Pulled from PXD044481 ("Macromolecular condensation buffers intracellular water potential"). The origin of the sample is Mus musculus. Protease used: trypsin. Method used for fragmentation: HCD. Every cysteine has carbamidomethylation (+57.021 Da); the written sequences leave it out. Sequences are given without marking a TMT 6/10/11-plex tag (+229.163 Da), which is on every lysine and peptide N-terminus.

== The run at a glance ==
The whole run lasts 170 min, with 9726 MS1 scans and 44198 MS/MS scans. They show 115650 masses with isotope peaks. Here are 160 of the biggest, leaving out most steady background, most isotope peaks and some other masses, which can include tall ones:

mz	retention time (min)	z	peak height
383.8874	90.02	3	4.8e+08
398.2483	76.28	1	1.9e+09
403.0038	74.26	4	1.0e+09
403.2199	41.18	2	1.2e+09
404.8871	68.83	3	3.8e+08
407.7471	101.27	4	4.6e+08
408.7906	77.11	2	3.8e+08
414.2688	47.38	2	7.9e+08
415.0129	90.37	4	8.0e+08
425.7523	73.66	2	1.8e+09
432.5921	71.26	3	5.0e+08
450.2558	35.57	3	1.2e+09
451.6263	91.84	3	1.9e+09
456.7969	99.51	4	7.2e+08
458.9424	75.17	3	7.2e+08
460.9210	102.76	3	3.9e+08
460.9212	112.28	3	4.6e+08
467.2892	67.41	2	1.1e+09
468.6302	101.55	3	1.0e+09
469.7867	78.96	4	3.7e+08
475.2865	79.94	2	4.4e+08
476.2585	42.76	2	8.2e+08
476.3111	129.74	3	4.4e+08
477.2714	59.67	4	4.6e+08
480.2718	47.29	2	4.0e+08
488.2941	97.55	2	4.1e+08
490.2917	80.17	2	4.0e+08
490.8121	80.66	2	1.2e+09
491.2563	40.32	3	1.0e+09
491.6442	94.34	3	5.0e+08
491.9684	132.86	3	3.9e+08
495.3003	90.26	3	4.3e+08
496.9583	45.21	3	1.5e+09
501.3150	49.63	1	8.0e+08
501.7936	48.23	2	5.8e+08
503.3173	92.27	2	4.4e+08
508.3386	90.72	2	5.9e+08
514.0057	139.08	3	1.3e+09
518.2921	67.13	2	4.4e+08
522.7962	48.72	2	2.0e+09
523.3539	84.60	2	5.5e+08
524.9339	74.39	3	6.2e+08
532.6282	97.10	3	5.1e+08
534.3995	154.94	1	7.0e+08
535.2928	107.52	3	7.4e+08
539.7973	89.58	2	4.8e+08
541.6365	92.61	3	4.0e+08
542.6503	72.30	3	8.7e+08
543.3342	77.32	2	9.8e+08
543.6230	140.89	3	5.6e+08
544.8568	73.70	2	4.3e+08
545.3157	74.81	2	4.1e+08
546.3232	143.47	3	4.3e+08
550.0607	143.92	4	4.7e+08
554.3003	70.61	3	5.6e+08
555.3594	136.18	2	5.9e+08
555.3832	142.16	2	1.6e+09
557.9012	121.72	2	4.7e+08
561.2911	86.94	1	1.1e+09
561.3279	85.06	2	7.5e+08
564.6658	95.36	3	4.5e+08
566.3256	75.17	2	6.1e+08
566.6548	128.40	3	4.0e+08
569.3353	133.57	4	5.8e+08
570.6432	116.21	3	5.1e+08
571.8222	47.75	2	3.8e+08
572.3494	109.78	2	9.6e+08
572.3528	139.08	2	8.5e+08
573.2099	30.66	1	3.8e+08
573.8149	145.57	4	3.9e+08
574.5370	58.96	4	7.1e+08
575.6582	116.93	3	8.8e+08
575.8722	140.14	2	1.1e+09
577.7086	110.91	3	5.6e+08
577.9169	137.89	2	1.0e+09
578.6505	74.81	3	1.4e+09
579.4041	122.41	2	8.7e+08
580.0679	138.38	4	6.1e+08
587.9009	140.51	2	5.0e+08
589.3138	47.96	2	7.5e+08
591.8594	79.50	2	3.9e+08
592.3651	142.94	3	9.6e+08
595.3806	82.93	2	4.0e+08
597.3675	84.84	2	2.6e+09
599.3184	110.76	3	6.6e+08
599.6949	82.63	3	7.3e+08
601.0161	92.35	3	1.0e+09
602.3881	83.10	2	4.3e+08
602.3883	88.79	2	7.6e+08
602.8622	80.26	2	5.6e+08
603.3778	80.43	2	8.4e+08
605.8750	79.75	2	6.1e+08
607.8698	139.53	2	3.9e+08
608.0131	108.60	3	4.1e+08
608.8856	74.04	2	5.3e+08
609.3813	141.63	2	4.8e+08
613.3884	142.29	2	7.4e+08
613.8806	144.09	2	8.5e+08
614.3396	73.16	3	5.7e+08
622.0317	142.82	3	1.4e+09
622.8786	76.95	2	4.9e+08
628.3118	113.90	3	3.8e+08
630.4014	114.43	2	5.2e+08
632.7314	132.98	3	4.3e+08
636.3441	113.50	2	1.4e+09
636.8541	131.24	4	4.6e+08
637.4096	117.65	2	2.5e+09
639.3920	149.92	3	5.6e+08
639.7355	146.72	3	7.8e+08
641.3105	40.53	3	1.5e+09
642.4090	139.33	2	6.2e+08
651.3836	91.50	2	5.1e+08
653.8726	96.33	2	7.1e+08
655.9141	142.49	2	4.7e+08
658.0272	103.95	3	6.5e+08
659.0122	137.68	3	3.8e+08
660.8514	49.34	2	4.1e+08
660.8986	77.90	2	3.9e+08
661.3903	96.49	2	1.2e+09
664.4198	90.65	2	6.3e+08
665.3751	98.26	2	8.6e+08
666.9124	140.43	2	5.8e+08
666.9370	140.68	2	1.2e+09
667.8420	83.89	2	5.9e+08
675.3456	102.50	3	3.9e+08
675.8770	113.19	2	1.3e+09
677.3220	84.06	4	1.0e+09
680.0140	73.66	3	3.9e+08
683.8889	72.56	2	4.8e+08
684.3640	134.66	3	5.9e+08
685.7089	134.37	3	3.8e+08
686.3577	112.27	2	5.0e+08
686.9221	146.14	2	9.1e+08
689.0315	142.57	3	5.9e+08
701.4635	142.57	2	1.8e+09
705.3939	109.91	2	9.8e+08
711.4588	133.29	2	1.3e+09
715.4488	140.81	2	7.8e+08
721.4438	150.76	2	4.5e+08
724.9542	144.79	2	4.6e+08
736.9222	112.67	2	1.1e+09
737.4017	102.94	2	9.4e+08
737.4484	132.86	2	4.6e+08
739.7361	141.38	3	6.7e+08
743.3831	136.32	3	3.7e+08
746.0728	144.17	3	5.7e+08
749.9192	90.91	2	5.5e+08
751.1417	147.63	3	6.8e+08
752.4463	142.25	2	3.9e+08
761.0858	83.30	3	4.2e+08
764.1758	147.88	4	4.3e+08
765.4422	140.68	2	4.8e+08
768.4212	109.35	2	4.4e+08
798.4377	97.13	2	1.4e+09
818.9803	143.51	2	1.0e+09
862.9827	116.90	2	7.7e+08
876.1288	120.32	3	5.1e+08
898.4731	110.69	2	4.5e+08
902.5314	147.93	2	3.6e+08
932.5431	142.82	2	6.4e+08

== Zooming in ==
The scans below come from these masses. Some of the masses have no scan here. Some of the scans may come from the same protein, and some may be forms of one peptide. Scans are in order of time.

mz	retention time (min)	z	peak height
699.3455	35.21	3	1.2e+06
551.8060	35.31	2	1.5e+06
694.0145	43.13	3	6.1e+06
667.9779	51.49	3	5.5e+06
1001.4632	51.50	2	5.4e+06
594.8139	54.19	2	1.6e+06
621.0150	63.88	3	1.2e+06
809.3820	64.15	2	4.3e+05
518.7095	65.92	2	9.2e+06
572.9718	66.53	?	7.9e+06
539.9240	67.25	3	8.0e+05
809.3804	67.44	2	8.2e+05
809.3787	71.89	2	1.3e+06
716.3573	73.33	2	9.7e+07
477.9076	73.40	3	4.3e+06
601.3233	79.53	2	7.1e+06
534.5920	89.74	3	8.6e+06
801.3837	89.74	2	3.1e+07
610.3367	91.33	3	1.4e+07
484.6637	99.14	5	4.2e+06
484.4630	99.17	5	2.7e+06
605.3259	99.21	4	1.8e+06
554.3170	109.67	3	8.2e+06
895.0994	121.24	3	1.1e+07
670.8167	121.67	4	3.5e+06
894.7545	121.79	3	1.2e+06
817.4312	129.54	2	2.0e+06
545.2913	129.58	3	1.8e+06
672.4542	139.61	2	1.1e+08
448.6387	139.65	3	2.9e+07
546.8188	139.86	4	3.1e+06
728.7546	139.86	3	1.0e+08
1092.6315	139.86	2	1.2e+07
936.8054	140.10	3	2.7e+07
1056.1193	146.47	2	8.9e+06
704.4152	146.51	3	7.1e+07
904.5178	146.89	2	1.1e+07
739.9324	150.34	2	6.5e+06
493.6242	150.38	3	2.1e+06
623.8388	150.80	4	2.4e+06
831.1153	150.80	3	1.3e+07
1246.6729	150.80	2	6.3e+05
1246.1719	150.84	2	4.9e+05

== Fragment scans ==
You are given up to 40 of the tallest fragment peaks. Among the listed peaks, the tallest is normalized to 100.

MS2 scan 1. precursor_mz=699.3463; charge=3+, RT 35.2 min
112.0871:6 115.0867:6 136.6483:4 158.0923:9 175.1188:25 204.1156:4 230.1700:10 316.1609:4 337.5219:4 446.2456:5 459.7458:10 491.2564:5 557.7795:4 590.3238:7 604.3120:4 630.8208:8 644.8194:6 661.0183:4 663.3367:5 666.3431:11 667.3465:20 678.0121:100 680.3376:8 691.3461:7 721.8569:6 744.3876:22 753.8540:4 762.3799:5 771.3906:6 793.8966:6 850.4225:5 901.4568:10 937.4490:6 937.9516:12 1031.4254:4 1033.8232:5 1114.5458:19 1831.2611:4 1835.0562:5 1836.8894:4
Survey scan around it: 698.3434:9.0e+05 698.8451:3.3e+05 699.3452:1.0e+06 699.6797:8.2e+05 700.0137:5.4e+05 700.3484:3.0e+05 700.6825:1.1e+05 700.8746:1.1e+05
Identified fragments: 175.12 = y1; 491.26 = y5; 590.32 = y6; 937.45 = y9; 446.25 = b2; 604.31 = b4; 691.35 = b5; 762.38 = b6; 459.75 = b7^2; 644.82 = b11^2; 680.34 = b12^2; 753.85 = b13^2; 158.09 = y1-NH3; 316.16 = y3-NH3; 1114.55 = y12-CH4SO; 901.46 = b7-NH3; 678.01 = prec-CH4SO^3; 112.09 = R-NH3 immonium; 230.17 = intact tag
Best candidate: SEGTSARPGSEAM[Oxidation]VASSAR (near certain, 99%)
Protein: AHNAK nucleoprotein 2 (Ahnak2, A0A7N9VR94)

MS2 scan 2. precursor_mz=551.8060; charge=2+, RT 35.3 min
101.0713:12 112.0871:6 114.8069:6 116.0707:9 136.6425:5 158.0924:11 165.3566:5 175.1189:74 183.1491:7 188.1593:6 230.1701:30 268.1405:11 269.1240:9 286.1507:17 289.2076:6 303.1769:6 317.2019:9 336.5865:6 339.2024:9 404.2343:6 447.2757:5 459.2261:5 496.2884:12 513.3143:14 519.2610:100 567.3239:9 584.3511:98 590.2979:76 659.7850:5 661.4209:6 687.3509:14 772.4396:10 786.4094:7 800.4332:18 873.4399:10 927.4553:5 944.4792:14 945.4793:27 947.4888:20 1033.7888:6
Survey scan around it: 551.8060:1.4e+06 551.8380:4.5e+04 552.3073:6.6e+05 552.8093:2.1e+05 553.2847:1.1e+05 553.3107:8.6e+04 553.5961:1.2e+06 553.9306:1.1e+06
Identified fragments: 175.12 = y1; 303.18 = y2; 513.31 = y4; 584.35 = y5; 786.41 = y7; 317.20 = b1; 404.23 = b2; 519.26 = b3; 590.30 = b4; 687.35 = b5; 800.43 = b6; 158.09 = y1-NH3; 286.15 = y2-NH3; 496.29 = y4-NH3; 567.32 = y5-NH3; 289.21 = a1; 772.44 = a6; 339.20 = int(PLQ); 101.07 = Q immonium; 112.09 = R-NH3 immonium; 230.17 = intact tag
Best candidate: SSDAPLQR (near certain, 99%)
Protein: Mediator of RNA polymerase II transcription subunit 29 (Med29, Q9DB91)

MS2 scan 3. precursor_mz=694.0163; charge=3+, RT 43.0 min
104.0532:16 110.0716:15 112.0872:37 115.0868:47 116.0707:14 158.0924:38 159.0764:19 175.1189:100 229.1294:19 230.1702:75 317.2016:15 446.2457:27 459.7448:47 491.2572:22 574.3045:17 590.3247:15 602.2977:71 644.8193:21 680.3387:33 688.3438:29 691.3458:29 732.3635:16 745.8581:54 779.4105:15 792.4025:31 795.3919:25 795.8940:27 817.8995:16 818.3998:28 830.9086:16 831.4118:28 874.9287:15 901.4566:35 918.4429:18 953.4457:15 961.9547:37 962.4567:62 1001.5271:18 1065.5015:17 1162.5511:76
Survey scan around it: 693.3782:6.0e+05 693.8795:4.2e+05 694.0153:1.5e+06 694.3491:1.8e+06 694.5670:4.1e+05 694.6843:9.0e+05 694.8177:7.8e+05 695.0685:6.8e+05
Against scan 1, this peptide measures about 15.99 Da lighter. Shared peaks include that scan's b2, b5, b7^2, b11^2, b12^2, y1, y5 and y6. Moved by the same mass, divided by the ion's charge: that scan's b13^2 to 745.86.
Identified fragments: 175.12 = y1; 491.26 = y5; 590.32 = y6; 792.40 = y8; 1065.50 = y11; 1162.55 = y12; 817.90 = y17^2; 317.20 = b1; 446.25 = b2; 691.35 = b5; 459.74 = b7^2; 644.82 = b11^2; 680.34 = b12^2; 745.86 = b13^2; 795.39 = b14^2; 830.91 = b15^2; 158.09 = y1-NH3; 229.13 = y2-NH3; 901.46 = b7-NH3; 688.34 = prec-NH3^3; 159.08 = int(GT); 104.05 = M immonium; 112.09 = R-NH3 immonium; 230.17 = intact tag; 795.89 = b14^2+i; 818.40 = y17^2+i; 831.41 = b15^2+i
Best candidate: SEGTSARPGSEAMVASSAR (near certain, 99%)
Protein: AHNAK nucleoprotein 2 (Ahnak2, A0A7N9VR94)

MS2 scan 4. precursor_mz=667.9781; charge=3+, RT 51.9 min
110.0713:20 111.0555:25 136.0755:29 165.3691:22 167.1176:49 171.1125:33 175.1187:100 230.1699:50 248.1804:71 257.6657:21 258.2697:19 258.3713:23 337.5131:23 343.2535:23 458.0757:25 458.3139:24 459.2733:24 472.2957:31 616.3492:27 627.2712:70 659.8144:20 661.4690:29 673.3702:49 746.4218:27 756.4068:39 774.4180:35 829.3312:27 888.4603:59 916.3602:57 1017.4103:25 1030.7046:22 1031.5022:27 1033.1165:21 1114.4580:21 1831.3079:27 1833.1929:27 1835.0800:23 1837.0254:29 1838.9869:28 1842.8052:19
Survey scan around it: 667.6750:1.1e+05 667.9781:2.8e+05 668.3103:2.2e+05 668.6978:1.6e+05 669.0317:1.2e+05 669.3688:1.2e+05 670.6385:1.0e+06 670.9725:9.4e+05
Identified fragments: 175.12 = y1; 627.27 = y5; 829.33 = y7; 916.36 = y8; 1017.41 = y9; 1114.46 = y10; 343.25 = b1; 472.30 = b2; 616.35 = b4; 673.37 = b5; 774.42 = b6; 888.46 = b7; 756.41 = b6-H2O; 746.42 = a6; 136.08 = Y immonium; 230.17 = intact tag
Best candidate: LESGGTNPTSSDSYSDR (near certain, 99%)
Protein: Protein phosphatase 1 regulatory subunit 12B (Ppp1r12b, Q8BG95)

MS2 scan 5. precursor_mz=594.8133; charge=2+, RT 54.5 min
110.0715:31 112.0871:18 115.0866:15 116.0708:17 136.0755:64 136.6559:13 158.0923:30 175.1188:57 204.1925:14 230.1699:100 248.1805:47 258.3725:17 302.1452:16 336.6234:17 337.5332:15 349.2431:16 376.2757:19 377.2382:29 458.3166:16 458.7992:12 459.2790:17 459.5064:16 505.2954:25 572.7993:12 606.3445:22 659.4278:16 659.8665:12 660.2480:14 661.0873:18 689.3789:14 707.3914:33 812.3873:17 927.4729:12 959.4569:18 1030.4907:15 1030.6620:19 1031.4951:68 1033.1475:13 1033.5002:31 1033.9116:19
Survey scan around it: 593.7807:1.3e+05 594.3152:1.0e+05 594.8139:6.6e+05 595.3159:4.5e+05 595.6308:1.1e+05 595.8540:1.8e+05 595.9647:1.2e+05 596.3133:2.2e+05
Identified fragments: 175.12 = y1; 812.39 = y7; 377.24 = b1; 505.30 = b2; 606.34 = b3; 707.39 = b4; 927.47 = b6; 158.09 = y1-NH3; 302.15 = y3-NH3; 689.38 = b4-H2O; 349.24 = a1; 112.09 = R-NH3 immonium; 136.08 = Y immonium; 230.17 = intact tag
Best candidate: FQTTYGSR (near certain, 99%)
Protein: Vesicle-associated membrane protein 7 (Vamp7, P70280)

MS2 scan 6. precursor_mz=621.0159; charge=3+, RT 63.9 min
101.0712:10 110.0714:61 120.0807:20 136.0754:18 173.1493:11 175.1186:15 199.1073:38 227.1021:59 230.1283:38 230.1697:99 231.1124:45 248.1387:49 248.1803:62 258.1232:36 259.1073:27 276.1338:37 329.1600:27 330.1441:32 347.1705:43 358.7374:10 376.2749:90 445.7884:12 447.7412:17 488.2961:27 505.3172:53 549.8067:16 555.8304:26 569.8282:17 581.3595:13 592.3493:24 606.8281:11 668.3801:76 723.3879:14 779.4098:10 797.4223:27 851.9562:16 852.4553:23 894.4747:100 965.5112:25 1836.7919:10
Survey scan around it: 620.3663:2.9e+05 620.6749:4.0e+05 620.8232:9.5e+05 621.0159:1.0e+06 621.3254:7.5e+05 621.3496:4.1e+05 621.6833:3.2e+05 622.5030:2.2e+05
Identified fragments: 376.27 = y1; 505.32 = y2; 592.35 = y3; 723.39 = y4; 358.74 = b2^2; 488.30 = b5^2; 569.83 = b6^2; 136.08 = Y immonium; 230.17 = intact tag
Best candidate: KETTGYMSEK (near certain, 99%)
Protein: AHNAK nucleoprotein 2 (Ahnak2, A0A7N9VR94)

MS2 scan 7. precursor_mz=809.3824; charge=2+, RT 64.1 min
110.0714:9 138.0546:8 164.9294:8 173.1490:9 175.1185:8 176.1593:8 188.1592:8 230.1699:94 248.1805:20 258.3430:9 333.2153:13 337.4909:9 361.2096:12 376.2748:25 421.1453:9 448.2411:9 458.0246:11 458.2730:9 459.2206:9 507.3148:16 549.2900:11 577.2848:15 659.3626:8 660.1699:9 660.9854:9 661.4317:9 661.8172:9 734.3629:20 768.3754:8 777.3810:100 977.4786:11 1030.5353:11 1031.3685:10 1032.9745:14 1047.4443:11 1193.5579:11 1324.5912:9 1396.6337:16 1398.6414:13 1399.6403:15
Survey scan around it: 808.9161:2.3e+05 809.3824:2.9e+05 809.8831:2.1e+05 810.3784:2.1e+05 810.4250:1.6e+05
Identified fragments: 376.27 = y1; 507.31 = y2; 361.21 = b1; 448.24 = b2; 577.28 = b3; 977.48 = y6-CH4SO; 1193.56 = y8-CH4SO; 1047.44 = b7-CH4SO; 333.22 = a1; 549.29 = a3; 777.38 = prec-CH4SO^2; 230.17 = intact tag
Best candidate: MSEM[Oxidation]EEEMK (near certain, 98%)
Protein: Protein phosphatase 1 regulatory subunit 12B (Ppp1r12b, Q8BG95)

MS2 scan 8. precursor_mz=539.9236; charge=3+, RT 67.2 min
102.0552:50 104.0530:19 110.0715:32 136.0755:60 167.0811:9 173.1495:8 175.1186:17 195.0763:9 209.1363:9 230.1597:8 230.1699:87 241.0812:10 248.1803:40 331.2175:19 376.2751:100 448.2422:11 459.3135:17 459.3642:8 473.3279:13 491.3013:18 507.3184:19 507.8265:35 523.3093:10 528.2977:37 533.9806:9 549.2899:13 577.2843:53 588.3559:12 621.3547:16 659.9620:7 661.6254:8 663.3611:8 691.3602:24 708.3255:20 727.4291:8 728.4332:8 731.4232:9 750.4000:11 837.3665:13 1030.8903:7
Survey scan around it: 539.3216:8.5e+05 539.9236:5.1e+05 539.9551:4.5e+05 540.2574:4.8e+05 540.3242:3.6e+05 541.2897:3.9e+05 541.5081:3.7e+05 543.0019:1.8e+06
Same neutral mass as scan 7, at another charge, but 3 min later. A modification may sit on another residue here, which would move the fragments between the two sites. The peaks in common include scan 7's b2, b3 and y1.
Identified fragments: 376.28 = y1; 523.31 = y2; 448.24 = b2; 577.28 = b3; 708.33 = b4; 837.37 = b5; 459.31 = y2-CH4SO; 588.36 = y3-CH4SO; 549.29 = a3; 102.06 = E immonium; 104.05 = M immonium; 230.17 = intact tag
Best candidate: MSEMEEEM[Oxidation]K (near certain, 99%)
Protein: Protein phosphatase 1 regulatory subunit 12B (Ppp1r12b, Q8BG95)

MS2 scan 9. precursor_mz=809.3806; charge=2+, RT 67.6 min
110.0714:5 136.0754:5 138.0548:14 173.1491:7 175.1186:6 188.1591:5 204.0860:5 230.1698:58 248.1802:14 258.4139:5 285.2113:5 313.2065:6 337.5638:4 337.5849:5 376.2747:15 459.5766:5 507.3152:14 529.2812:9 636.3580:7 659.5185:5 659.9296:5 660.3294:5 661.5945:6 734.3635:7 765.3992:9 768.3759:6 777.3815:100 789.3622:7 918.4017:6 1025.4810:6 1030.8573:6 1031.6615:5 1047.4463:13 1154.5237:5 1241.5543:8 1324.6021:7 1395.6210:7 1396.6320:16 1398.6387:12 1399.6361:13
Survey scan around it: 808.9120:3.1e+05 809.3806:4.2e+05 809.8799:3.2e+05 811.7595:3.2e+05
Identified fragments: 376.27 = y1; 507.32 = y2; 636.36 = y3; 765.40 = y4; 1025.48 = y6; 1154.52 = y7; 1241.55 = y8; 529.28 = b3-CH4SO; 789.36 = b5-CH4SO; 918.40 = b6-CH4SO; 1047.45 = b7-CH4SO; 777.38 = prec-CH4SO^2; 230.17 = intact tag
Best candidate: M[Oxidation]SEMEEEMK (very likely, 90%)
Protein: Protein phosphatase 1 regulatory subunit 12B (Ppp1r12b, Q8BG95)

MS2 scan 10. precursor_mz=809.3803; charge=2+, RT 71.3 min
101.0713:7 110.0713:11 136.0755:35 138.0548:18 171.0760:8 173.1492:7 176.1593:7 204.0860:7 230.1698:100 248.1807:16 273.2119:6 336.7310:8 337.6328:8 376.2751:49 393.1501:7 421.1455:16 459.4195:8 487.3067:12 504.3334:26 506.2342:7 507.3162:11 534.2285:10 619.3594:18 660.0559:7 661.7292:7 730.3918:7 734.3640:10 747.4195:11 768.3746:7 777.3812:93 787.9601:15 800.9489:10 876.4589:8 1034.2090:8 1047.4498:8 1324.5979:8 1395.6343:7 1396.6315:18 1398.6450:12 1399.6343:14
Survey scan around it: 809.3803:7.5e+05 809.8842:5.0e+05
Identified fragments: 376.28 = y1; 507.32 = y2; 1047.45 = b7-CH4SO; 777.38 = prec-CH4SO^2; 230.17 = intact tag
Best candidate: M[Oxidation]SEMEEEMK (toss-up, 55%); alternatively MSEM[Oxidation]EEEMK (long shot, 35%)
Too few site-determining ions to place the modification firmly.
Protein: Protein phosphatase 1 regulatory subunit 12B (Ppp1r12b, Q8BG95)

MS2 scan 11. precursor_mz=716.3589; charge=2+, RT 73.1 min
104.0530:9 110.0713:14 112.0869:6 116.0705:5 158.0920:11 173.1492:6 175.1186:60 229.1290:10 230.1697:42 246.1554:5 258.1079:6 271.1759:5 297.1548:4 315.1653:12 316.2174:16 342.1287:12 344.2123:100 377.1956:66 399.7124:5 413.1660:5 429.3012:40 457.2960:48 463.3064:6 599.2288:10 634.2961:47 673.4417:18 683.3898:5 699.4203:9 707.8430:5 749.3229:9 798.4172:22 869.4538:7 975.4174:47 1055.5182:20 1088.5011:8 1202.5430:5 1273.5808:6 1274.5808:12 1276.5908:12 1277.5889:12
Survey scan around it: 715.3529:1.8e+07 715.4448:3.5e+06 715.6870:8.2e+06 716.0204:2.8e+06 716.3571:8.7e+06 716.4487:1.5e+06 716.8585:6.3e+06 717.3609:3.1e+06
Identified fragments: 175.12 = y1; 246.16 = y2; 377.20 = y3; 634.30 = y6; 749.32 = y7; 975.42 = y9; 1088.50 = y10; 344.21 = b1; 457.30 = b2; 683.39 = b4; 798.42 = b5; 869.45 = b6; 1055.52 = b8; 158.09 = y1-NH3; 229.13 = y2-NH3; 316.22 = a1; 429.30 = a2; 707.84 = prec-NH3^2; 258.11 = int(DAA); 342.13 = int(PED); 413.17 = int(PEDA); 599.23 = int(PEDAAD); 104.05 = M immonium; 112.09 = R-NH3 immonium; 230.17 = intact tag
Best candidate: NIPEDAADMAR (near certain, 99%)
Protein: Bifunctional purine biosynthesis protein ATIC (Atic, Q9CWJ9)

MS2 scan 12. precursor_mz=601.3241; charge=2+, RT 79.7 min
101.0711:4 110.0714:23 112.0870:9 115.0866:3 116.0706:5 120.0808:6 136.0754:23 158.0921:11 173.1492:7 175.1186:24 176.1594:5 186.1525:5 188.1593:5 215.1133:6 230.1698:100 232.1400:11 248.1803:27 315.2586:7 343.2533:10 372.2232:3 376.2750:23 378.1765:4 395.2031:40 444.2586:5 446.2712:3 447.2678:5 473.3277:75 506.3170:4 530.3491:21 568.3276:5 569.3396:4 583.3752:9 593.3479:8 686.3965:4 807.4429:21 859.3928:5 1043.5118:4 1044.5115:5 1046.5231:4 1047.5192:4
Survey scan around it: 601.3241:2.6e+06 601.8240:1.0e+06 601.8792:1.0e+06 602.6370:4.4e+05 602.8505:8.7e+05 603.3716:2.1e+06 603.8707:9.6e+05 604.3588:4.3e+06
Identified fragments: 175.12 = y1; 232.14 = y2; 395.20 = y3; 859.39 = y7; 343.25 = b1; 506.32 = b2; 593.35 = b3; 807.44 = b5; 158.09 = y1-NH3; 215.11 = y2-NH3; 378.18 = y3-NH3; 315.26 = a1; 112.09 = R-NH3 immonium; 136.08 = Y immonium; 230.17 = intact tag
Best candidate: LYSVDYGR (near certain, 99%)
Protein: Nuclear valosin-containing protein-like (Nvl, Q9DBY8)

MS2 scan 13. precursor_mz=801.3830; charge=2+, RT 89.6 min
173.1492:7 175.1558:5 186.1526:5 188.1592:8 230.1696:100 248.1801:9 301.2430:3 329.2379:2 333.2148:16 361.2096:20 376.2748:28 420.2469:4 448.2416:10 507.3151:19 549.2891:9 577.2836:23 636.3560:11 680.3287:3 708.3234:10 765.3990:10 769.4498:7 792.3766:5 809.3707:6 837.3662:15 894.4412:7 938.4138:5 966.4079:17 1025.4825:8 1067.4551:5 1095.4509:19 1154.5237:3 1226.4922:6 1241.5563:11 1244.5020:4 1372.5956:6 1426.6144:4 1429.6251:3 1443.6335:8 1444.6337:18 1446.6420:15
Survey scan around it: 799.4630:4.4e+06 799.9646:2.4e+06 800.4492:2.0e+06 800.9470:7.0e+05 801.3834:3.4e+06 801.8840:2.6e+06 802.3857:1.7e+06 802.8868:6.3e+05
Relative to scan 9, this peptide measures about 16.00 Da lighter. Shared peaks include scan 9's y1, y2, y3, y4, y6, y7 and y8.
Identified fragments: 376.27 = y1; 507.32 = y2; 636.36 = y3; 765.40 = y4; 894.44 = y5; 1025.48 = y6; 1154.52 = y7; 1241.56 = y8; 361.21 = b1; 448.24 = b2; 577.28 = b3; 708.32 = b4; 837.37 = b5; 966.41 = b6; 1095.45 = b7; 1226.49 = b8; 333.21 = a1; 420.25 = a2; 549.29 = a3; 680.33 = a4; 809.37 = a5; 938.41 = a6; 1067.46 = a7; 792.38 = prec-H2O^2; 230.17 = intact tag
Best candidate: MSEMEEEMK (near certain, 99%)
Protein: Protein phosphatase 1 regulatory subunit 12B (Ppp1r12b, Q8BG95)

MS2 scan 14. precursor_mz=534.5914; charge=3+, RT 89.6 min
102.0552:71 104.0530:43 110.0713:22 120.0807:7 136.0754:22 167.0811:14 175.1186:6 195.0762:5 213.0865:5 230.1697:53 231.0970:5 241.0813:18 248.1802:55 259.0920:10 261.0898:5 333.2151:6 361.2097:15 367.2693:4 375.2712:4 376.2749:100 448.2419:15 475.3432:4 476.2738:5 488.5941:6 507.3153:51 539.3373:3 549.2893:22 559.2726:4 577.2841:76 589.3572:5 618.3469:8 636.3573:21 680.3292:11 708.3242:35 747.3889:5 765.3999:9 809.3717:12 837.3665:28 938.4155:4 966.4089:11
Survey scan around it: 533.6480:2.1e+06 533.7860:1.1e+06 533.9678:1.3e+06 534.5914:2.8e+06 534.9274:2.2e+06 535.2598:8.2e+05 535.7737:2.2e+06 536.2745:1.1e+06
Same neutral mass as scan 13, at another charge and at about the same time. The peaks in common include that scan's b3, b4, b5, b6, y1, y2, y3 and y4.
Identified fragments: 376.27 = y1; 507.32 = y2; 636.36 = y3; 765.40 = y4; 361.21 = b1; 448.24 = b2; 577.28 = b3; 708.32 = b4; 837.37 = b5; 966.41 = b6; 618.35 = y3-H2O; 747.39 = y4-H2O; 559.27 = b3-H2O; 333.22 = a1; 549.29 = a3; 680.33 = a4; 809.37 = a5; 938.42 = a6; 231.10 = int(EE-CO); 241.08 = int(EE-H2O); 259.09 = int(EE); 261.09 = int(EM); 102.06 = E immonium; 104.05 = M immonium; 230.17 = intact tag
Best candidate: MSEMEEEMK (near certain, 99%)
Protein: Protein phosphatase 1 regulatory subunit 12B (Ppp1r12b, Q8BG95)

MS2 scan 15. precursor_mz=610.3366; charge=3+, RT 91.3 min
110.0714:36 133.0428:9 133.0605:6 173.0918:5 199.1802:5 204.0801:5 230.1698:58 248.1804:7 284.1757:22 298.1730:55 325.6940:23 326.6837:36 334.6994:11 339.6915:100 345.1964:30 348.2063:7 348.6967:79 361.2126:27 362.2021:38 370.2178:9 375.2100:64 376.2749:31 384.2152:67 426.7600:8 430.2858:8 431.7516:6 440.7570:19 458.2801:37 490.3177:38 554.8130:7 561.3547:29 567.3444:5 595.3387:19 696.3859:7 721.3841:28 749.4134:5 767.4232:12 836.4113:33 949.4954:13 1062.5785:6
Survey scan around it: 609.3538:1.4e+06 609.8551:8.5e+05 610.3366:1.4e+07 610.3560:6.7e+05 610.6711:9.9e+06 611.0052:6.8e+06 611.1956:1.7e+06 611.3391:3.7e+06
Identified fragments: 376.27 = y1; 490.32 = y2; 561.35 = y3; 721.38 = y4; 836.41 = y5; 949.50 = y6; 1062.58 = y7; 345.20 = b1; 458.28 = b2; 595.34 = b3; 298.17 = b3^2; 696.39 = b4; 348.70 = b4^2; 767.42 = b5; 384.22 = b5^2; 440.76 = b6^2; 554.81 = b8^2; 339.69 = b4-H2O^2; 749.41 = b5-H2O; 375.21 = b5-H2O^2; 431.75 = b6-H2O^2; 430.29 = a2; 567.34 = a3; 173.09 = int(TA); 110.07 = H immonium; 133.04 = C(cam) immonium; 230.17 = intact tag
Best candidate: DIHTALLDCANK (near certain, 99%)
Protein: Mediator of RNA polymerase II transcription subunit 29 (Med29, Q9DB91)

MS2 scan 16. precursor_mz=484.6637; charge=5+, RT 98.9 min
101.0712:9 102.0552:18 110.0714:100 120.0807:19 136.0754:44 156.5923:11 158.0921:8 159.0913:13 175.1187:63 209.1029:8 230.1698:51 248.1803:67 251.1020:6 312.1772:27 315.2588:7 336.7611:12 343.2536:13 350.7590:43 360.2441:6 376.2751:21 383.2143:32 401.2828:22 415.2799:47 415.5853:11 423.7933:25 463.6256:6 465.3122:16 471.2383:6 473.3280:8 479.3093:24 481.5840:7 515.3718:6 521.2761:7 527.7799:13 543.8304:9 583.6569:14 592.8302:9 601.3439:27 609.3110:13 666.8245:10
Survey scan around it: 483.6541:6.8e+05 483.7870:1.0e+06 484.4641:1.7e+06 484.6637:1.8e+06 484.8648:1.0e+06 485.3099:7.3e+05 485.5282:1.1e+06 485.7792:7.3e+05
Identified fragments: 175.12 = y1; 312.18 = y2; 156.59 = y2^2; 383.21 = y3; 471.24 = y7^2; 527.78 = y8^2; 609.31 = y9^2; 666.82 = y10^2; 343.25 = b1; 350.76 = b2^2; 415.28 = b3^2; 479.31 = b4^2; 543.83 = b5^2; 601.34 = b6^2; 583.66 = b10^3; 158.09 = y1-NH3; 592.83 = b6-NH3^2; 315.26 = a1; 209.10 = int(AH); 101.07 = Q immonium; 102.06 = E immonium; 110.07 = H immonium; 136.08 = Y immonium; 159.09 = W immonium; 230.17 = intact tag
Best candidate: IKEQEDYIRDWTAHR picked at isotope +1 (near certain, 99%)
Protein: Centrosomal protein of 170 kDa (Cep170, Q6A065)

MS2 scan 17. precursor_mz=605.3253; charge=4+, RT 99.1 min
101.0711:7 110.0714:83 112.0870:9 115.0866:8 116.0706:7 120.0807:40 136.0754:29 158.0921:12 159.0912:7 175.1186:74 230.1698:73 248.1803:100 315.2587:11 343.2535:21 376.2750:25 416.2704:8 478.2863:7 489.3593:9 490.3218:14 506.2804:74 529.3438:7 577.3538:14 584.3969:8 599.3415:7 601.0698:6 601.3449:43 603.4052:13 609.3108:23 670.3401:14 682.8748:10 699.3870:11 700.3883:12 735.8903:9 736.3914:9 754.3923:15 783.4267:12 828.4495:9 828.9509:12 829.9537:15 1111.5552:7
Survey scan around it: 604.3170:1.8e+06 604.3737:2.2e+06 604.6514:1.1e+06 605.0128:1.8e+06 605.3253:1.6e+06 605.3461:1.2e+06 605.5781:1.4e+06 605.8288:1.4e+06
Identified fragments: 175.12 = y1; 670.34 = y5; 609.31 = y9^2; 343.25 = b1; 601.34 = b6^2; 682.87 = b7^2; 158.09 = y1-NH3; 315.26 = a1; 601.07 = prec-NH3^4; 101.07 = Q immonium; 110.07 = H immonium; 112.09 = R-NH3 immonium; 136.08 = Y immonium; 159.09 = W immonium; 230.17 = intact tag
Best candidate: IKEQEDYIRDWTAHR (very likely, 90%)
Protein: Centrosomal protein of 170 kDa (Cep170, Q6A065)

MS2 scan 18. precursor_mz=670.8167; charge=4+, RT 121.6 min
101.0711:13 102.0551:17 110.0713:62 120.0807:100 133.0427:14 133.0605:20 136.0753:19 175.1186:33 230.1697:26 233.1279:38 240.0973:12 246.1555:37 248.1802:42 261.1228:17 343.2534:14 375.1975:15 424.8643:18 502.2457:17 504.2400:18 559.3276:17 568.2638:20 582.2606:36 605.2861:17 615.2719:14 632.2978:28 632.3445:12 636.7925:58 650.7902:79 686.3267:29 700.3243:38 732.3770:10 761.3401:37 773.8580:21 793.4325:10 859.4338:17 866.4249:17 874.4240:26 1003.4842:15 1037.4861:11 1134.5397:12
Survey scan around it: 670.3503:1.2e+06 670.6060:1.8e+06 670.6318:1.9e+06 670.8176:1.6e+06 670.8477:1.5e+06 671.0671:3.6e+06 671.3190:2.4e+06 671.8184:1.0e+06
Identified fragments: 175.12 = y1; 246.16 = y2; 375.20 = y3; 504.24 = y4; 632.30 = y5; 761.34 = y6; 874.42 = y7; 1037.49 = y8; 1134.54 = y9; 343.25 = b1; 559.33 = b3; 866.42 = b5; 1003.48 = b6; 502.25 = b6^2; 582.26 = b7^2; 650.79 = b8^2; 700.32 = b9^2; 773.86 = b10^2; 615.27 = y5-NH3; 233.13 = int(PY-CO); 261.12 = int(PY); 101.07 = Q immonium; 102.06 = E immonium; 110.07 = H immonium; 120.08 = F immonium; 133.04 = C(cam) immonium; 136.08 = Y immonium; 230.17 = intact tag
Best candidate: ITDCFHCHVFPYLEQEEAR (near certain, 99%)
Protein: V-type proton ATPase subunit a (Tcirg1, Q91W06)

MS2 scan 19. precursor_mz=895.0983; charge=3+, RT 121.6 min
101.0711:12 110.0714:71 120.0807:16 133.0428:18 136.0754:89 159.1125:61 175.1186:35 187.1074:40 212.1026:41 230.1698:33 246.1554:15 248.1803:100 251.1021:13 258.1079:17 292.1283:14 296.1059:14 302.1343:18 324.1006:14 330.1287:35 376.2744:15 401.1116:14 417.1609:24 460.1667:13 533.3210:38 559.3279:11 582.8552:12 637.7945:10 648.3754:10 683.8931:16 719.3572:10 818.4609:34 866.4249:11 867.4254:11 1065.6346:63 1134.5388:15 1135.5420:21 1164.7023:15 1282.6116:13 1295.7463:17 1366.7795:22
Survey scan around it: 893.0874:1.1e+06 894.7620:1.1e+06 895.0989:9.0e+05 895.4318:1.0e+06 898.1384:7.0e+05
Identified fragments: 175.12 = y1; 246.16 = y2; 1134.54 = y9; 559.33 = b3; 719.36 = b4; 866.42 = b5; 330.13 = int(EEA); 101.07 = Q immonium; 110.07 = H immonium; 120.08 = F immonium; 133.04 = C(cam) immonium; 136.08 = Y immonium; 230.17 = intact tag; 867.43 = b5+i; 1135.54 = y9+i
Best candidate: ITDCFHCHVFPYLEQEEAR picked at isotope +3 (toss-up, 60%)
Protein: V-type proton ATPase subunit a (Tcirg1, Q91W06), if the peptide is right

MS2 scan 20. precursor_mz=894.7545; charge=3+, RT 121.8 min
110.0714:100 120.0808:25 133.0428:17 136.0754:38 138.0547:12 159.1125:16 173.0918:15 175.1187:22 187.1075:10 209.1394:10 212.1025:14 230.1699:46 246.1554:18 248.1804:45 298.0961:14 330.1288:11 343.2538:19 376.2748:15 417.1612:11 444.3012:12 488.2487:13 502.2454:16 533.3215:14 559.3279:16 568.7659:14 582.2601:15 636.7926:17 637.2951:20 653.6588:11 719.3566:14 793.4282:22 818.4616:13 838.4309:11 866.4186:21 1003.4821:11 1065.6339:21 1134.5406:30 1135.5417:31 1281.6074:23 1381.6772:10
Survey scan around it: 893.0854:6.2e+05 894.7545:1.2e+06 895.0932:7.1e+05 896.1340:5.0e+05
Identified fragments: 175.12 = y1; 246.16 = y2; 1134.54 = y9; 1281.61 = y10; 343.25 = b1; 444.30 = b2; 559.33 = b3; 719.36 = b4; 866.42 = b5; 1003.48 = b6; 502.25 = b6^2; 582.26 = b7^2; 838.43 = a5; 298.10 = int(HC); 330.13 = int(EEA); 110.07 = H immonium; 120.08 = F immonium; 133.04 = C(cam) immonium; 136.08 = Y immonium; 230.17 = intact tag; 1135.54 = y9+i
Best candidate: ITDCFHCHVFPYLEQEEAR picked at isotope +2 (near certain, 99%)
Protein: V-type proton ATPase subunit a (Tcirg1, Q91W06)

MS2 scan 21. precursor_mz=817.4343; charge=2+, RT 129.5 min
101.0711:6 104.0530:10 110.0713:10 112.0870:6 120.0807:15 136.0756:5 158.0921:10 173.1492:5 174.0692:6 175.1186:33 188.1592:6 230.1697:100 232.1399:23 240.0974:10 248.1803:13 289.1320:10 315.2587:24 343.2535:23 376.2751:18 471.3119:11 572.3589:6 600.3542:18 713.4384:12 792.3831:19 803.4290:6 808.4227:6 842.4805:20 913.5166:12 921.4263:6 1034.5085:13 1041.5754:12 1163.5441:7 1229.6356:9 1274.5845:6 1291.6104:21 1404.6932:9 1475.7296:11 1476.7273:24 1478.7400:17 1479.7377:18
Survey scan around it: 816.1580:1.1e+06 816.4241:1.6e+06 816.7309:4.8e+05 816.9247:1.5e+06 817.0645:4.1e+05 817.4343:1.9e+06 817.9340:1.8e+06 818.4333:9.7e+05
Identified fragments: 175.12 = y1; 792.38 = y7; 921.43 = y8; 1034.51 = y9; 1163.54 = y10; 1291.61 = y11; 343.25 = b1; 471.31 = b2; 600.35 = b3; 713.44 = b4; 842.48 = b5; 913.52 = b6; 1041.58 = b7; 1229.64 = b9; 158.09 = y1-NH3; 289.13 = y2-NH3; 1274.58 = y11-NH3; 315.26 = a1; 572.36 = a3; 808.42 = prec-H2O^2; 101.07 = Q immonium; 104.05 = M immonium; 112.09 = R-NH3 immonium; 230.17 = intact tag
Best candidate: IQELEAQMGVMR (near certain, 99%)
Protein: Myosin phosphatase Rho-interacting protein (Mprip, Q5SWZ5)

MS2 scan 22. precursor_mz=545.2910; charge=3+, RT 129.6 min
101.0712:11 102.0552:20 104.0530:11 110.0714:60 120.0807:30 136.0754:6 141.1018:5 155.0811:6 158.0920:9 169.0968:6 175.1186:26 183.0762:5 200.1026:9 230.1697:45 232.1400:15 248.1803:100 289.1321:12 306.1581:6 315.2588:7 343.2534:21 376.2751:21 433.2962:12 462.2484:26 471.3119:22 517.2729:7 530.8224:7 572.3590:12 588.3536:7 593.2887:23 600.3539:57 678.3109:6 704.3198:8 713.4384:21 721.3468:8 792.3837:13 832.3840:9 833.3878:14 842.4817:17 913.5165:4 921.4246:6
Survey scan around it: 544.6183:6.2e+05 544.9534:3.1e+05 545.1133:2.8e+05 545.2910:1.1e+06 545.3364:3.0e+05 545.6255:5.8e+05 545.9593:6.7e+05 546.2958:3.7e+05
The same neutral mass as scan 21, at another charge and at about the same time. The peaks in common include that scan's b2, b3, b4, b5, b6, y1, y7 and y8.
Identified fragments: 175.12 = y1; 306.16 = y2; 462.25 = y4; 593.29 = y5; 721.35 = y6; 792.38 = y7; 921.42 = y8; 343.25 = b1; 471.31 = b2; 600.35 = b3; 713.44 = b4; 842.48 = b5; 913.52 = b6; 158.09 = y1-NH3; 289.13 = y2-NH3; 704.32 = y6-NH3; 315.26 = a1; 572.36 = a3; 200.10 = int(AQ); 101.07 = Q immonium; 102.06 = E immonium; 104.05 = M immonium; 230.17 = intact tag
Best candidate: IQELEAQMGVMR (near certain, 99%)
Protein: Myosin phosphatase Rho-interacting protein (Mprip, Q5SWZ5)

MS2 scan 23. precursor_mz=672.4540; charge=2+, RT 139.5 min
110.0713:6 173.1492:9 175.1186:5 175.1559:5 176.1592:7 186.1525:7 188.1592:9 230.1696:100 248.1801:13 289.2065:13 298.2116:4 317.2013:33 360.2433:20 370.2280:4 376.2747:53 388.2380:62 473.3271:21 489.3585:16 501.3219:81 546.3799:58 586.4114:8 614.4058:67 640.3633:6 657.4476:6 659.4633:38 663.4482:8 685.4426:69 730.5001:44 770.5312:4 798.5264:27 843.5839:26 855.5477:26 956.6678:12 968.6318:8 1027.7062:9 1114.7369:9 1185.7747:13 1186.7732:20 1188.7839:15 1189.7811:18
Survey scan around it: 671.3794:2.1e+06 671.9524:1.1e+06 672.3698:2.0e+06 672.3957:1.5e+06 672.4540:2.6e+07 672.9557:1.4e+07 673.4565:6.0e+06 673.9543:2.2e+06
Identified fragments: 376.27 = y1; 489.36 = y2; 546.38 = y3; 659.46 = y4; 730.50 = y5; 843.58 = y6; 956.67 = y7; 1027.71 = y8; 317.20 = b1; 388.24 = b2; 501.32 = b3; 614.41 = b4; 685.44 = b5; 798.53 = b6; 855.55 = b7; 968.63 = b8; 370.23 = b2-H2O; 289.21 = a1; 360.24 = a2; 473.33 = a3; 586.41 = a4; 657.45 = a5; 770.53 = a6; 663.45 = prec-H2O^2; 298.21 = int(ALL); 230.17 = intact tag
Best candidate: SALLALGLK (near certain, 99%)
Protein: Splicing factor 3A subunit 3 (Sf3a3, Q9D554)

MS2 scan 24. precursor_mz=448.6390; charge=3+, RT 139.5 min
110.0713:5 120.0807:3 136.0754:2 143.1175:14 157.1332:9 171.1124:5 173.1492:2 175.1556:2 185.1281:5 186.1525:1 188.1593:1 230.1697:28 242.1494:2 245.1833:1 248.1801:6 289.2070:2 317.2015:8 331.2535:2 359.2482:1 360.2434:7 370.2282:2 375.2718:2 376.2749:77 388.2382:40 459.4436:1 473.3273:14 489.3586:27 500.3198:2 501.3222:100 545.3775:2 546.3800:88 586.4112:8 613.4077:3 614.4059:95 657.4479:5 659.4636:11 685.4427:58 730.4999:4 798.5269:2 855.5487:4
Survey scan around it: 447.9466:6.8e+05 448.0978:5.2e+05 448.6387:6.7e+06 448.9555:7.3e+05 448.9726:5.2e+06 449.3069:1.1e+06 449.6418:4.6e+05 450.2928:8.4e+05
The same neutral mass as scan 23, at another charge and at about the same time. Recurring here: scan 23's b5, b6, b7, y1, y2, y3, y4 and y5.
Identified fragments: 376.27 = y1; 489.36 = y2; 245.18 = y2^2; 546.38 = y3; 659.46 = y4; 730.50 = y5; 317.20 = b1; 388.24 = b2; 501.32 = b3; 614.41 = b4; 685.44 = b5; 798.53 = b6; 855.55 = b7; 359.25 = y1-NH3; 370.23 = b2-H2O; 289.21 = a1; 360.24 = a2; 473.33 = a3; 586.41 = a4; 657.45 = a5; 143.12 = int(LG-CO); 157.13 = int(AL-CO); 171.11 = int(LG); 185.13 = int(AL); 242.15 = int(ALG); 230.17 = intact tag
Best candidate: SALLALGLK (near certain, 99%)
Protein: Splicing factor 3A subunit 3 (Sf3a3, Q9D554)

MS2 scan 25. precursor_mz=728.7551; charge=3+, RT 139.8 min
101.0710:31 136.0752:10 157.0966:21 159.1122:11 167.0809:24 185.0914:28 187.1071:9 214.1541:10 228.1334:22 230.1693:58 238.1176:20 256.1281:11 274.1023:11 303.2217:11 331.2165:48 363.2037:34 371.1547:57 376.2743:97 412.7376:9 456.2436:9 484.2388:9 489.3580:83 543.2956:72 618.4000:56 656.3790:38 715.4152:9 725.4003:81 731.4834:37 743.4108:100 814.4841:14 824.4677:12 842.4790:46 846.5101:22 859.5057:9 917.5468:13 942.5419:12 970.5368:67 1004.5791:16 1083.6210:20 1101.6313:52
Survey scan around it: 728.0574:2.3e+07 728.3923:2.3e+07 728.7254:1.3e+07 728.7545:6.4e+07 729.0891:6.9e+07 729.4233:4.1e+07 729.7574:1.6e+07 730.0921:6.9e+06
Identified fragments: 376.27 = y1; 489.36 = y2; 618.40 = y3; 731.48 = y4; 846.51 = y5; 917.55 = y6; 1004.58 = y7; 1101.63 = y8; 331.22 = b1; 543.30 = b3; 656.38 = b4; 743.41 = b5; 842.48 = b6; 970.54 = b7; 1083.62 = b8; 725.40 = b5-H2O; 824.47 = b6-H2O; 303.22 = a1; 715.42 = a5; 814.48 = a6; 942.54 = a7; 157.10 = int(PS-CO); 159.11 = int(SV-CO); 167.08 = int(PS-H2O); 185.09 = int(PS); 187.11 = int(SV); 228.13 = int(VQ); 238.12 = int(PSA-H2O); 256.13 = int(PSA); 274.10 = int(SAD); 371.15 = int(PSAD); 484.24 = int(PSADL); 101.07 = Q immonium; 230.17 = intact tag
Best candidate: TPDLSVQLPSADLELK (near certain, 99%)
Protein: AHNAK nucleoprotein 2 (Ahnak2, A0A7N9VR94)

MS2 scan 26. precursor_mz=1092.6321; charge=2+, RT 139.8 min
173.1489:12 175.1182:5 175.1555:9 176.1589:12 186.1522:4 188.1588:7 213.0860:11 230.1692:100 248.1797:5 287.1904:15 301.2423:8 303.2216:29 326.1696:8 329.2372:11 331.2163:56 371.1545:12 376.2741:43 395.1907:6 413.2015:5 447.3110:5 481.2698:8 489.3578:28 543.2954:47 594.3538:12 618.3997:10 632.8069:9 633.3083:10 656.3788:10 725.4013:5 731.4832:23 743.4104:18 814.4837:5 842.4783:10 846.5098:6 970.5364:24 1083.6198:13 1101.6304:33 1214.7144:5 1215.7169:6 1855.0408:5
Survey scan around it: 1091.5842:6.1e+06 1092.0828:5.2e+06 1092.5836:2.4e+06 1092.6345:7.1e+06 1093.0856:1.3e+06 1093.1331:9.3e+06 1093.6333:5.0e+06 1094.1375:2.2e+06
The same neutral mass as scan 25, in a different charge state and at about the same time. Recurring here: scan 25's b7, b8, y1, y2, y3, y4, y5 and y8.
Identified fragments: 376.27 = y1; 489.36 = y2; 618.40 = y3; 731.48 = y4; 846.51 = y5; 1101.63 = y8; 1214.71 = y9; 331.22 = b1; 543.30 = b3; 656.38 = b4; 743.41 = b5; 842.48 = b6; 970.54 = b7; 1083.62 = b8; 725.40 = b5-H2O; 303.22 = a1; 814.48 = a6; 213.09 = int(PD); 326.17 = int(PDL); 371.15 = int(PSAD); 413.20 = int(PDLS); 230.17 = intact tag; 1215.72 = y9+i
Best candidate: TPDLSVQLPSADLELK (near certain, 99%)
Protein: AHNAK nucleoprotein 2 (Ahnak2, A0A7N9VR94)

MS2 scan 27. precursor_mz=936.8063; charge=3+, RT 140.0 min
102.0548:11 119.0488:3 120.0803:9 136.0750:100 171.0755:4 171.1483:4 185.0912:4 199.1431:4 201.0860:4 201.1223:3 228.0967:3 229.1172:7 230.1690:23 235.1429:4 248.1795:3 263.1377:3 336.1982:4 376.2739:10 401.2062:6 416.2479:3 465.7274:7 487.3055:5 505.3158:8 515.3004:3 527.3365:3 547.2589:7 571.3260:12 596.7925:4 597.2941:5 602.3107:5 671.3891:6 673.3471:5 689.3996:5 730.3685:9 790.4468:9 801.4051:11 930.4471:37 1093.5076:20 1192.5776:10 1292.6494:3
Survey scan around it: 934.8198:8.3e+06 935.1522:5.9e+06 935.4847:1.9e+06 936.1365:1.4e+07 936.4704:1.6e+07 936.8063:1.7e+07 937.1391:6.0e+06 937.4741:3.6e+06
Identified fragments: nothing assigned
Best candidate: no peptide assigned

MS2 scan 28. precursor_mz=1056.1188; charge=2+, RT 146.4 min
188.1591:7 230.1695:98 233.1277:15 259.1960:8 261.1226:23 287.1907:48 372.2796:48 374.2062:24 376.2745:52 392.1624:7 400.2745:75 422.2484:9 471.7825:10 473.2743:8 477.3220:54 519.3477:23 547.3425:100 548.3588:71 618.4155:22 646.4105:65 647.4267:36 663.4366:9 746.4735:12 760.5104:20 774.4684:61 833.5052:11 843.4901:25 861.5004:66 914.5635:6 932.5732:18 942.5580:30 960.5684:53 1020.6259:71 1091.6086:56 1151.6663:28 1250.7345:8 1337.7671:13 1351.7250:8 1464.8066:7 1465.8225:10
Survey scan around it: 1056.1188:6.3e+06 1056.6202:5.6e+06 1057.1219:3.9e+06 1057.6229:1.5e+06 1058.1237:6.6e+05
Identified fragments: 376.27 = y1; 477.32 = y2; 548.36 = y3; 647.43 = y4; 760.51 = y5; 1020.63 = y7; 1151.67 = y8; 1250.73 = y9; 1337.77 = y10; 1465.82 = y11; 287.19 = b1; 400.27 = b2; 547.34 = b3; 646.41 = b4; 774.47 = b5; 861.50 = b6; 960.57 = b7; 1091.61 = b8; 1351.73 = b10; 1464.81 = b11; 843.49 = b6-H2O; 942.56 = b7-H2O; 259.20 = a1; 372.28 = a2; 519.35 = a3; 618.42 = a4; 746.47 = a5; 833.51 = a6; 932.57 = a7; 233.13 = int(PY-CO); 261.12 = int(PY); 374.21 = int(PYL); 392.16 = int(MPY); 473.27 = int(PYLV); 230.17 = intact tag
Best candidate: GIFVQSVMPYLVATK (near certain, 99%)
Protein: Very-long-chain 3-oxoacyl-CoA reductase (Hsd17b12, O70503)

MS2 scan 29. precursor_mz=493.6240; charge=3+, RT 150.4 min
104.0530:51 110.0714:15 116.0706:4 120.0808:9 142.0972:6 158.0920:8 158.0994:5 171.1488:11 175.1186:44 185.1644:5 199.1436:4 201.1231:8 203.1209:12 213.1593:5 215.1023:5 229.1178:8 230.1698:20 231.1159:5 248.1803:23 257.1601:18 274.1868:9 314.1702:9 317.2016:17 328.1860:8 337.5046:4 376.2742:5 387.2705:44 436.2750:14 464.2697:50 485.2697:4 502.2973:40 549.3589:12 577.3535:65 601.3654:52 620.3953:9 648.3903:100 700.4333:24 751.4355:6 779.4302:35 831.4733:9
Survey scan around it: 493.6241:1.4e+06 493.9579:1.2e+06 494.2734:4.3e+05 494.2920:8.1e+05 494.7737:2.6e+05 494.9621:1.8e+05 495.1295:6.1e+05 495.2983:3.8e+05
Identified fragments: 175.12 = y1; 274.19 = y2; 387.27 = y3; 502.30 = y4; 601.37 = y5; 700.43 = y6; 831.47 = y7; 317.20 = b1; 464.27 = b2; 577.35 = b3; 648.39 = b4; 779.43 = b5; 158.09 = y1-NH3; 257.16 = y2-NH3; 485.27 = y4-NH3; 436.28 = a2; 549.36 = a3; 620.40 = a4; 751.44 = a5; 171.15 = int(VV-CO); 185.16 = int(IV-CO); 199.14 = int(VV); 201.12 = int(DI-CO); 203.12 = int(MV-CO); 213.16 = int(IV); 215.10 = int(VD); 229.12 = int(DI); 231.12 = int(MV); 314.17 = int(VVD); 328.19 = int(VDI); 104.05 = M immonium; 120.08 = F immonium; 230.17 = intact tag
Best candidate: SFLAMVVDIVR (near certain, 99%)
Protein: Pyridoxal kinase (Pdxk, Q8K183)

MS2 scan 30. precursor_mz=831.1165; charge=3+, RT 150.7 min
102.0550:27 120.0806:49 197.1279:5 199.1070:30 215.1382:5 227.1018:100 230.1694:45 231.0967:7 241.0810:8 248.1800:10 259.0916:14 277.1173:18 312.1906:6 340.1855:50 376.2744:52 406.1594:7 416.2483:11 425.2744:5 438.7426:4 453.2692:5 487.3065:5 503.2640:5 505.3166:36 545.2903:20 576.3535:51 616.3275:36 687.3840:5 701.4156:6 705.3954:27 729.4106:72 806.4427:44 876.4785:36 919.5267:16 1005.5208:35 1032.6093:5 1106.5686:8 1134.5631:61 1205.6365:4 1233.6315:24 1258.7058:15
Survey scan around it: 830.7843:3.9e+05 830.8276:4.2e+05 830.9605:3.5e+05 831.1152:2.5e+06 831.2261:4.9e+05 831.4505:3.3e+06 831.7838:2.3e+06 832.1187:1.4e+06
Identified fragments: 376.27 = y1; 505.32 = y2; 576.35 = y3; 705.40 = y4; 806.44 = y5; 919.53 = y6; 1032.61 = y7; 1258.71 = y9; 416.25 = b1; 545.29 = b2; 616.33 = b3; 729.41 = b4; 876.48 = b5; 1005.52 = b6; 1134.56 = b7; 1233.63 = b8; 487.31 = y2-H2O; 687.38 = y4-H2O; 701.42 = a4; 1106.57 = a7; 1205.64 = a8; 197.13 = int(VP); 199.11 = int(PE-CO); 215.14 = int(LT); 227.10 = int(PE); 231.10 = int(TE); 241.08 = int(EE-H2O); 259.09 = int(EE); 277.12 = int(FE); 340.19 = int(PEL); 406.16 = int(FEE); 453.27 = int(PELL); 102.06 = E immonium; 120.08 = F immonium; 230.17 = intact tag
Best candidate: WEALFEEVPELLTEAEK (near certain, 99%)
Protein: Bifunctional purine biosynthesis protein ATIC (Atic, Q9CWJ9)

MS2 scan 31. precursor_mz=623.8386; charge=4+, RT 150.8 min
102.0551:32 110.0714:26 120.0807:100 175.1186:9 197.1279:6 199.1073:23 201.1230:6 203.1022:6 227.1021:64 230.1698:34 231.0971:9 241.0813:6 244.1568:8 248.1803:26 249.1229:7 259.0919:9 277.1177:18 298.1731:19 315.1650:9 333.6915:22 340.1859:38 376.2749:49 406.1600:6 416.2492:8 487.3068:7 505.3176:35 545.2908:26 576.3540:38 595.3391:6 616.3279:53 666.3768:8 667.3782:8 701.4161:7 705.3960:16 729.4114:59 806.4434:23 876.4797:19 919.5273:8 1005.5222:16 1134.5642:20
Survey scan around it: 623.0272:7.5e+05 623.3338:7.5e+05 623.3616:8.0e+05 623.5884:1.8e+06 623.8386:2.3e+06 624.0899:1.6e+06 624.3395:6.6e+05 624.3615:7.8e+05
Identified fragments: 376.27 = y1; 505.32 = y2; 576.35 = y3; 705.40 = y4; 806.44 = y5; 919.53 = y6; 416.25 = b1; 545.29 = b2; 616.33 = b3; 729.41 = b4; 876.48 = b5; 1005.52 = b6; 1134.56 = b7; 487.31 = y2-H2O; 244.16 = y2-H2O^2; 701.42 = a4; 197.13 = int(VP); 199.11 = int(PE-CO); 203.10 = int(TE-CO); 227.10 = int(PE); 231.10 = int(TE); 241.08 = int(EE-H2O); 249.12 = int(FE-CO); 259.09 = int(EE); 277.12 = int(FE); 340.19 = int(PEL); 406.16 = int(FEE); 102.06 = E immonium; 120.08 = F immonium; 230.17 = intact tag
Best candidate: WEALFEEVPELLTEAEK picked at isotope +1 (near certain, 99%)
Protein: Bifunctional purine biosynthesis protein ATIC (Atic, Q9CWJ9)

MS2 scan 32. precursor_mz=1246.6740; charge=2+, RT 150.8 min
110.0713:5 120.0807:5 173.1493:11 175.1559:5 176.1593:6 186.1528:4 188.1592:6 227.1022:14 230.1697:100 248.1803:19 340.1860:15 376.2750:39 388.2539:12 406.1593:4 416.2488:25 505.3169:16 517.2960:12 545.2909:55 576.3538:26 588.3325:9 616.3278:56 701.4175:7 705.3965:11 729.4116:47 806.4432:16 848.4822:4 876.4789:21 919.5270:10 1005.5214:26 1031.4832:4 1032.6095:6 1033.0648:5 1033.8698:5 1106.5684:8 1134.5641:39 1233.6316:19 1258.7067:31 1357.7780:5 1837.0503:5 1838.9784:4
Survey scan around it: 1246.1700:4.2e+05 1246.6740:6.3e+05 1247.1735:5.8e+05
Identified fragments: 376.28 = y1; 505.32 = y2; 576.35 = y3; 705.40 = y4; 806.44 = y5; 919.53 = y6; 1032.61 = y7; 1258.71 = y9; 1357.78 = y10; 416.25 = b1; 545.29 = b2; 616.33 = b3; 729.41 = b4; 876.48 = b5; 1005.52 = b6; 1134.56 = b7; 1233.63 = b8; 388.25 = a1; 517.30 = a2; 588.33 = a3; 701.42 = a4; 848.48 = a5; 1106.57 = a7; 227.10 = int(PE); 340.19 = int(PEL); 406.16 = int(FEE); 120.08 = F immonium; 230.17 = intact tag
Best candidate: WEALFEEVPELLTEAEK picked at isotope +1 (near certain, 99%)
Protein: Bifunctional purine biosynthesis protein ATIC (Atic, Q9CWJ9)

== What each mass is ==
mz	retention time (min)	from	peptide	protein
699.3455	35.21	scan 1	SEGTSARPGSEAM[Oxidation]VASSAR	Ahnak2
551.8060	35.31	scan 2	SSDAPLQR	Med29
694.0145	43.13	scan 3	SEGTSARPGSEAMVASSAR	Ahnak2
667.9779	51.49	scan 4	LESGGTNPTSSDSYSDR	Ppp1r12b
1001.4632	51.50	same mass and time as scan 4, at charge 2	LESGGTNPTSSDSYSDR	Ppp1r12b
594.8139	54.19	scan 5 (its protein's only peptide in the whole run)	FQTTYGSR	Vamp7 (rests on one peptide)
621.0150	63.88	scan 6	KETTGYMSEK	Ahnak2
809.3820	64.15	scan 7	MSEM[Oxidation]EEEMK	Ppp1r12b
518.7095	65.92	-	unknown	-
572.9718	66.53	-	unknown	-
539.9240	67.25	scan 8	MSEMEEEM[Oxidation]K	Ppp1r12b
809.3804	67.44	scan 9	M[Oxidation]SEMEEEMK	Ppp1r12b
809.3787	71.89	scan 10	M[Oxidation]SEMEEEMK (site uncertain)	Ppp1r12b
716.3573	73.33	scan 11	NIPEDAADMAR	Atic
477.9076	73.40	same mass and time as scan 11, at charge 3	NIPEDAADMAR	Atic
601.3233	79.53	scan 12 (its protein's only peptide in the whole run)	LYSVDYGR	Nvl (rests on one peptide)
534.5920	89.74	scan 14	MSEMEEEMK	Ppp1r12b
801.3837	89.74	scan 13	MSEMEEEMK	Ppp1r12b
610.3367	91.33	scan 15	DIHTALLDCANK	Med29
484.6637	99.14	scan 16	IKEQEDYIRDWTAHR picked at isotope +1	Cep170
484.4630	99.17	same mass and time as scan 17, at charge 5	IKEQEDYIRDWTAHR	Cep170
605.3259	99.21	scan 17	IKEQEDYIRDWTAHR	Cep170
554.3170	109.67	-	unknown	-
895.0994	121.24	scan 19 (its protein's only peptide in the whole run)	ITDCFHCHVFPYLEQEEAR picked at isotope +3 (uncertain)	Tcirg1, if the peptide is right (rests on one peptide)
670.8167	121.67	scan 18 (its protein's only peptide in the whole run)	ITDCFHCHVFPYLEQEEAR	Tcirg1 (rests on one peptide)
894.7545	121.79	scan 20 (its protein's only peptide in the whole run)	ITDCFHCHVFPYLEQEEAR picked at isotope +2	Tcirg1 (rests on one peptide)
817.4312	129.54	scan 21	IQELEAQMGVMR	Mprip
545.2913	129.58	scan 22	IQELEAQMGVMR	Mprip
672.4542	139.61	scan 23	SALLALGLK	Sf3a3
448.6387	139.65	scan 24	SALLALGLK	Sf3a3
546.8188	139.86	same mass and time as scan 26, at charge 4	TPDLSVQLPSADLELK	Ahnak2
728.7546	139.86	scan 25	TPDLSVQLPSADLELK	Ahnak2
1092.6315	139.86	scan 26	TPDLSVQLPSADLELK	Ahnak2
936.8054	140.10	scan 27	unknown	-
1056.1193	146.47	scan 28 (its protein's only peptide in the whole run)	GIFVQSVMPYLVATK	Hsd17b12 (rests on one peptide)
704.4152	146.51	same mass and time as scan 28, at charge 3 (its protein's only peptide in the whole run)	GIFVQSVMPYLVATK	Hsd17b12 (rests on one peptide)
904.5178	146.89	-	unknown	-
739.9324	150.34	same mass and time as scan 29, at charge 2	SFLAMVVDIVR	Pdxk
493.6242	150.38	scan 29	SFLAMVVDIVR	Pdxk
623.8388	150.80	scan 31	WEALFEEVPELLTEAEK picked at isotope +1	Atic
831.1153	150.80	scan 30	WEALFEEVPELLTEAEK	Atic
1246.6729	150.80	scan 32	WEALFEEVPELLTEAEK picked at isotope +1	Atic
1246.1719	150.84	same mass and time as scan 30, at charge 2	WEALFEEVPELLTEAEK	Atic

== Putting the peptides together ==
- Scans 1, 3, 6, 25 and 26: 3 peptides of AHNAK nucleoprotein 2 (Ahnak2, A0A7N9VR94). These scans cover residues 372-381, 540-555 and 3460-3478 of its 3501 residues.
- Scans 2 and 15: 2 peptides of Mediator of RNA polymerase II transcription subunit 29 (Med29, Q9DB91). These scans cover residues 93-100 and 172-183 of its 199 residues.
- Scans 4, 7, 8, 9, 10, 13 and 14: 2 peptides of Protein phosphatase 1 regulatory subunit 12B (Ppp1r12b, Q8BG95). These scans cover residues 831-847 and 940-948 of its 976 residues.
- Scans 11, 30, 31 and 32: 2 peptides of Bifunctional purine biosynthesis protein ATIC (Atic, Q9CWJ9). These scans cover residues 80-90 and 508-524 of its 592 residues.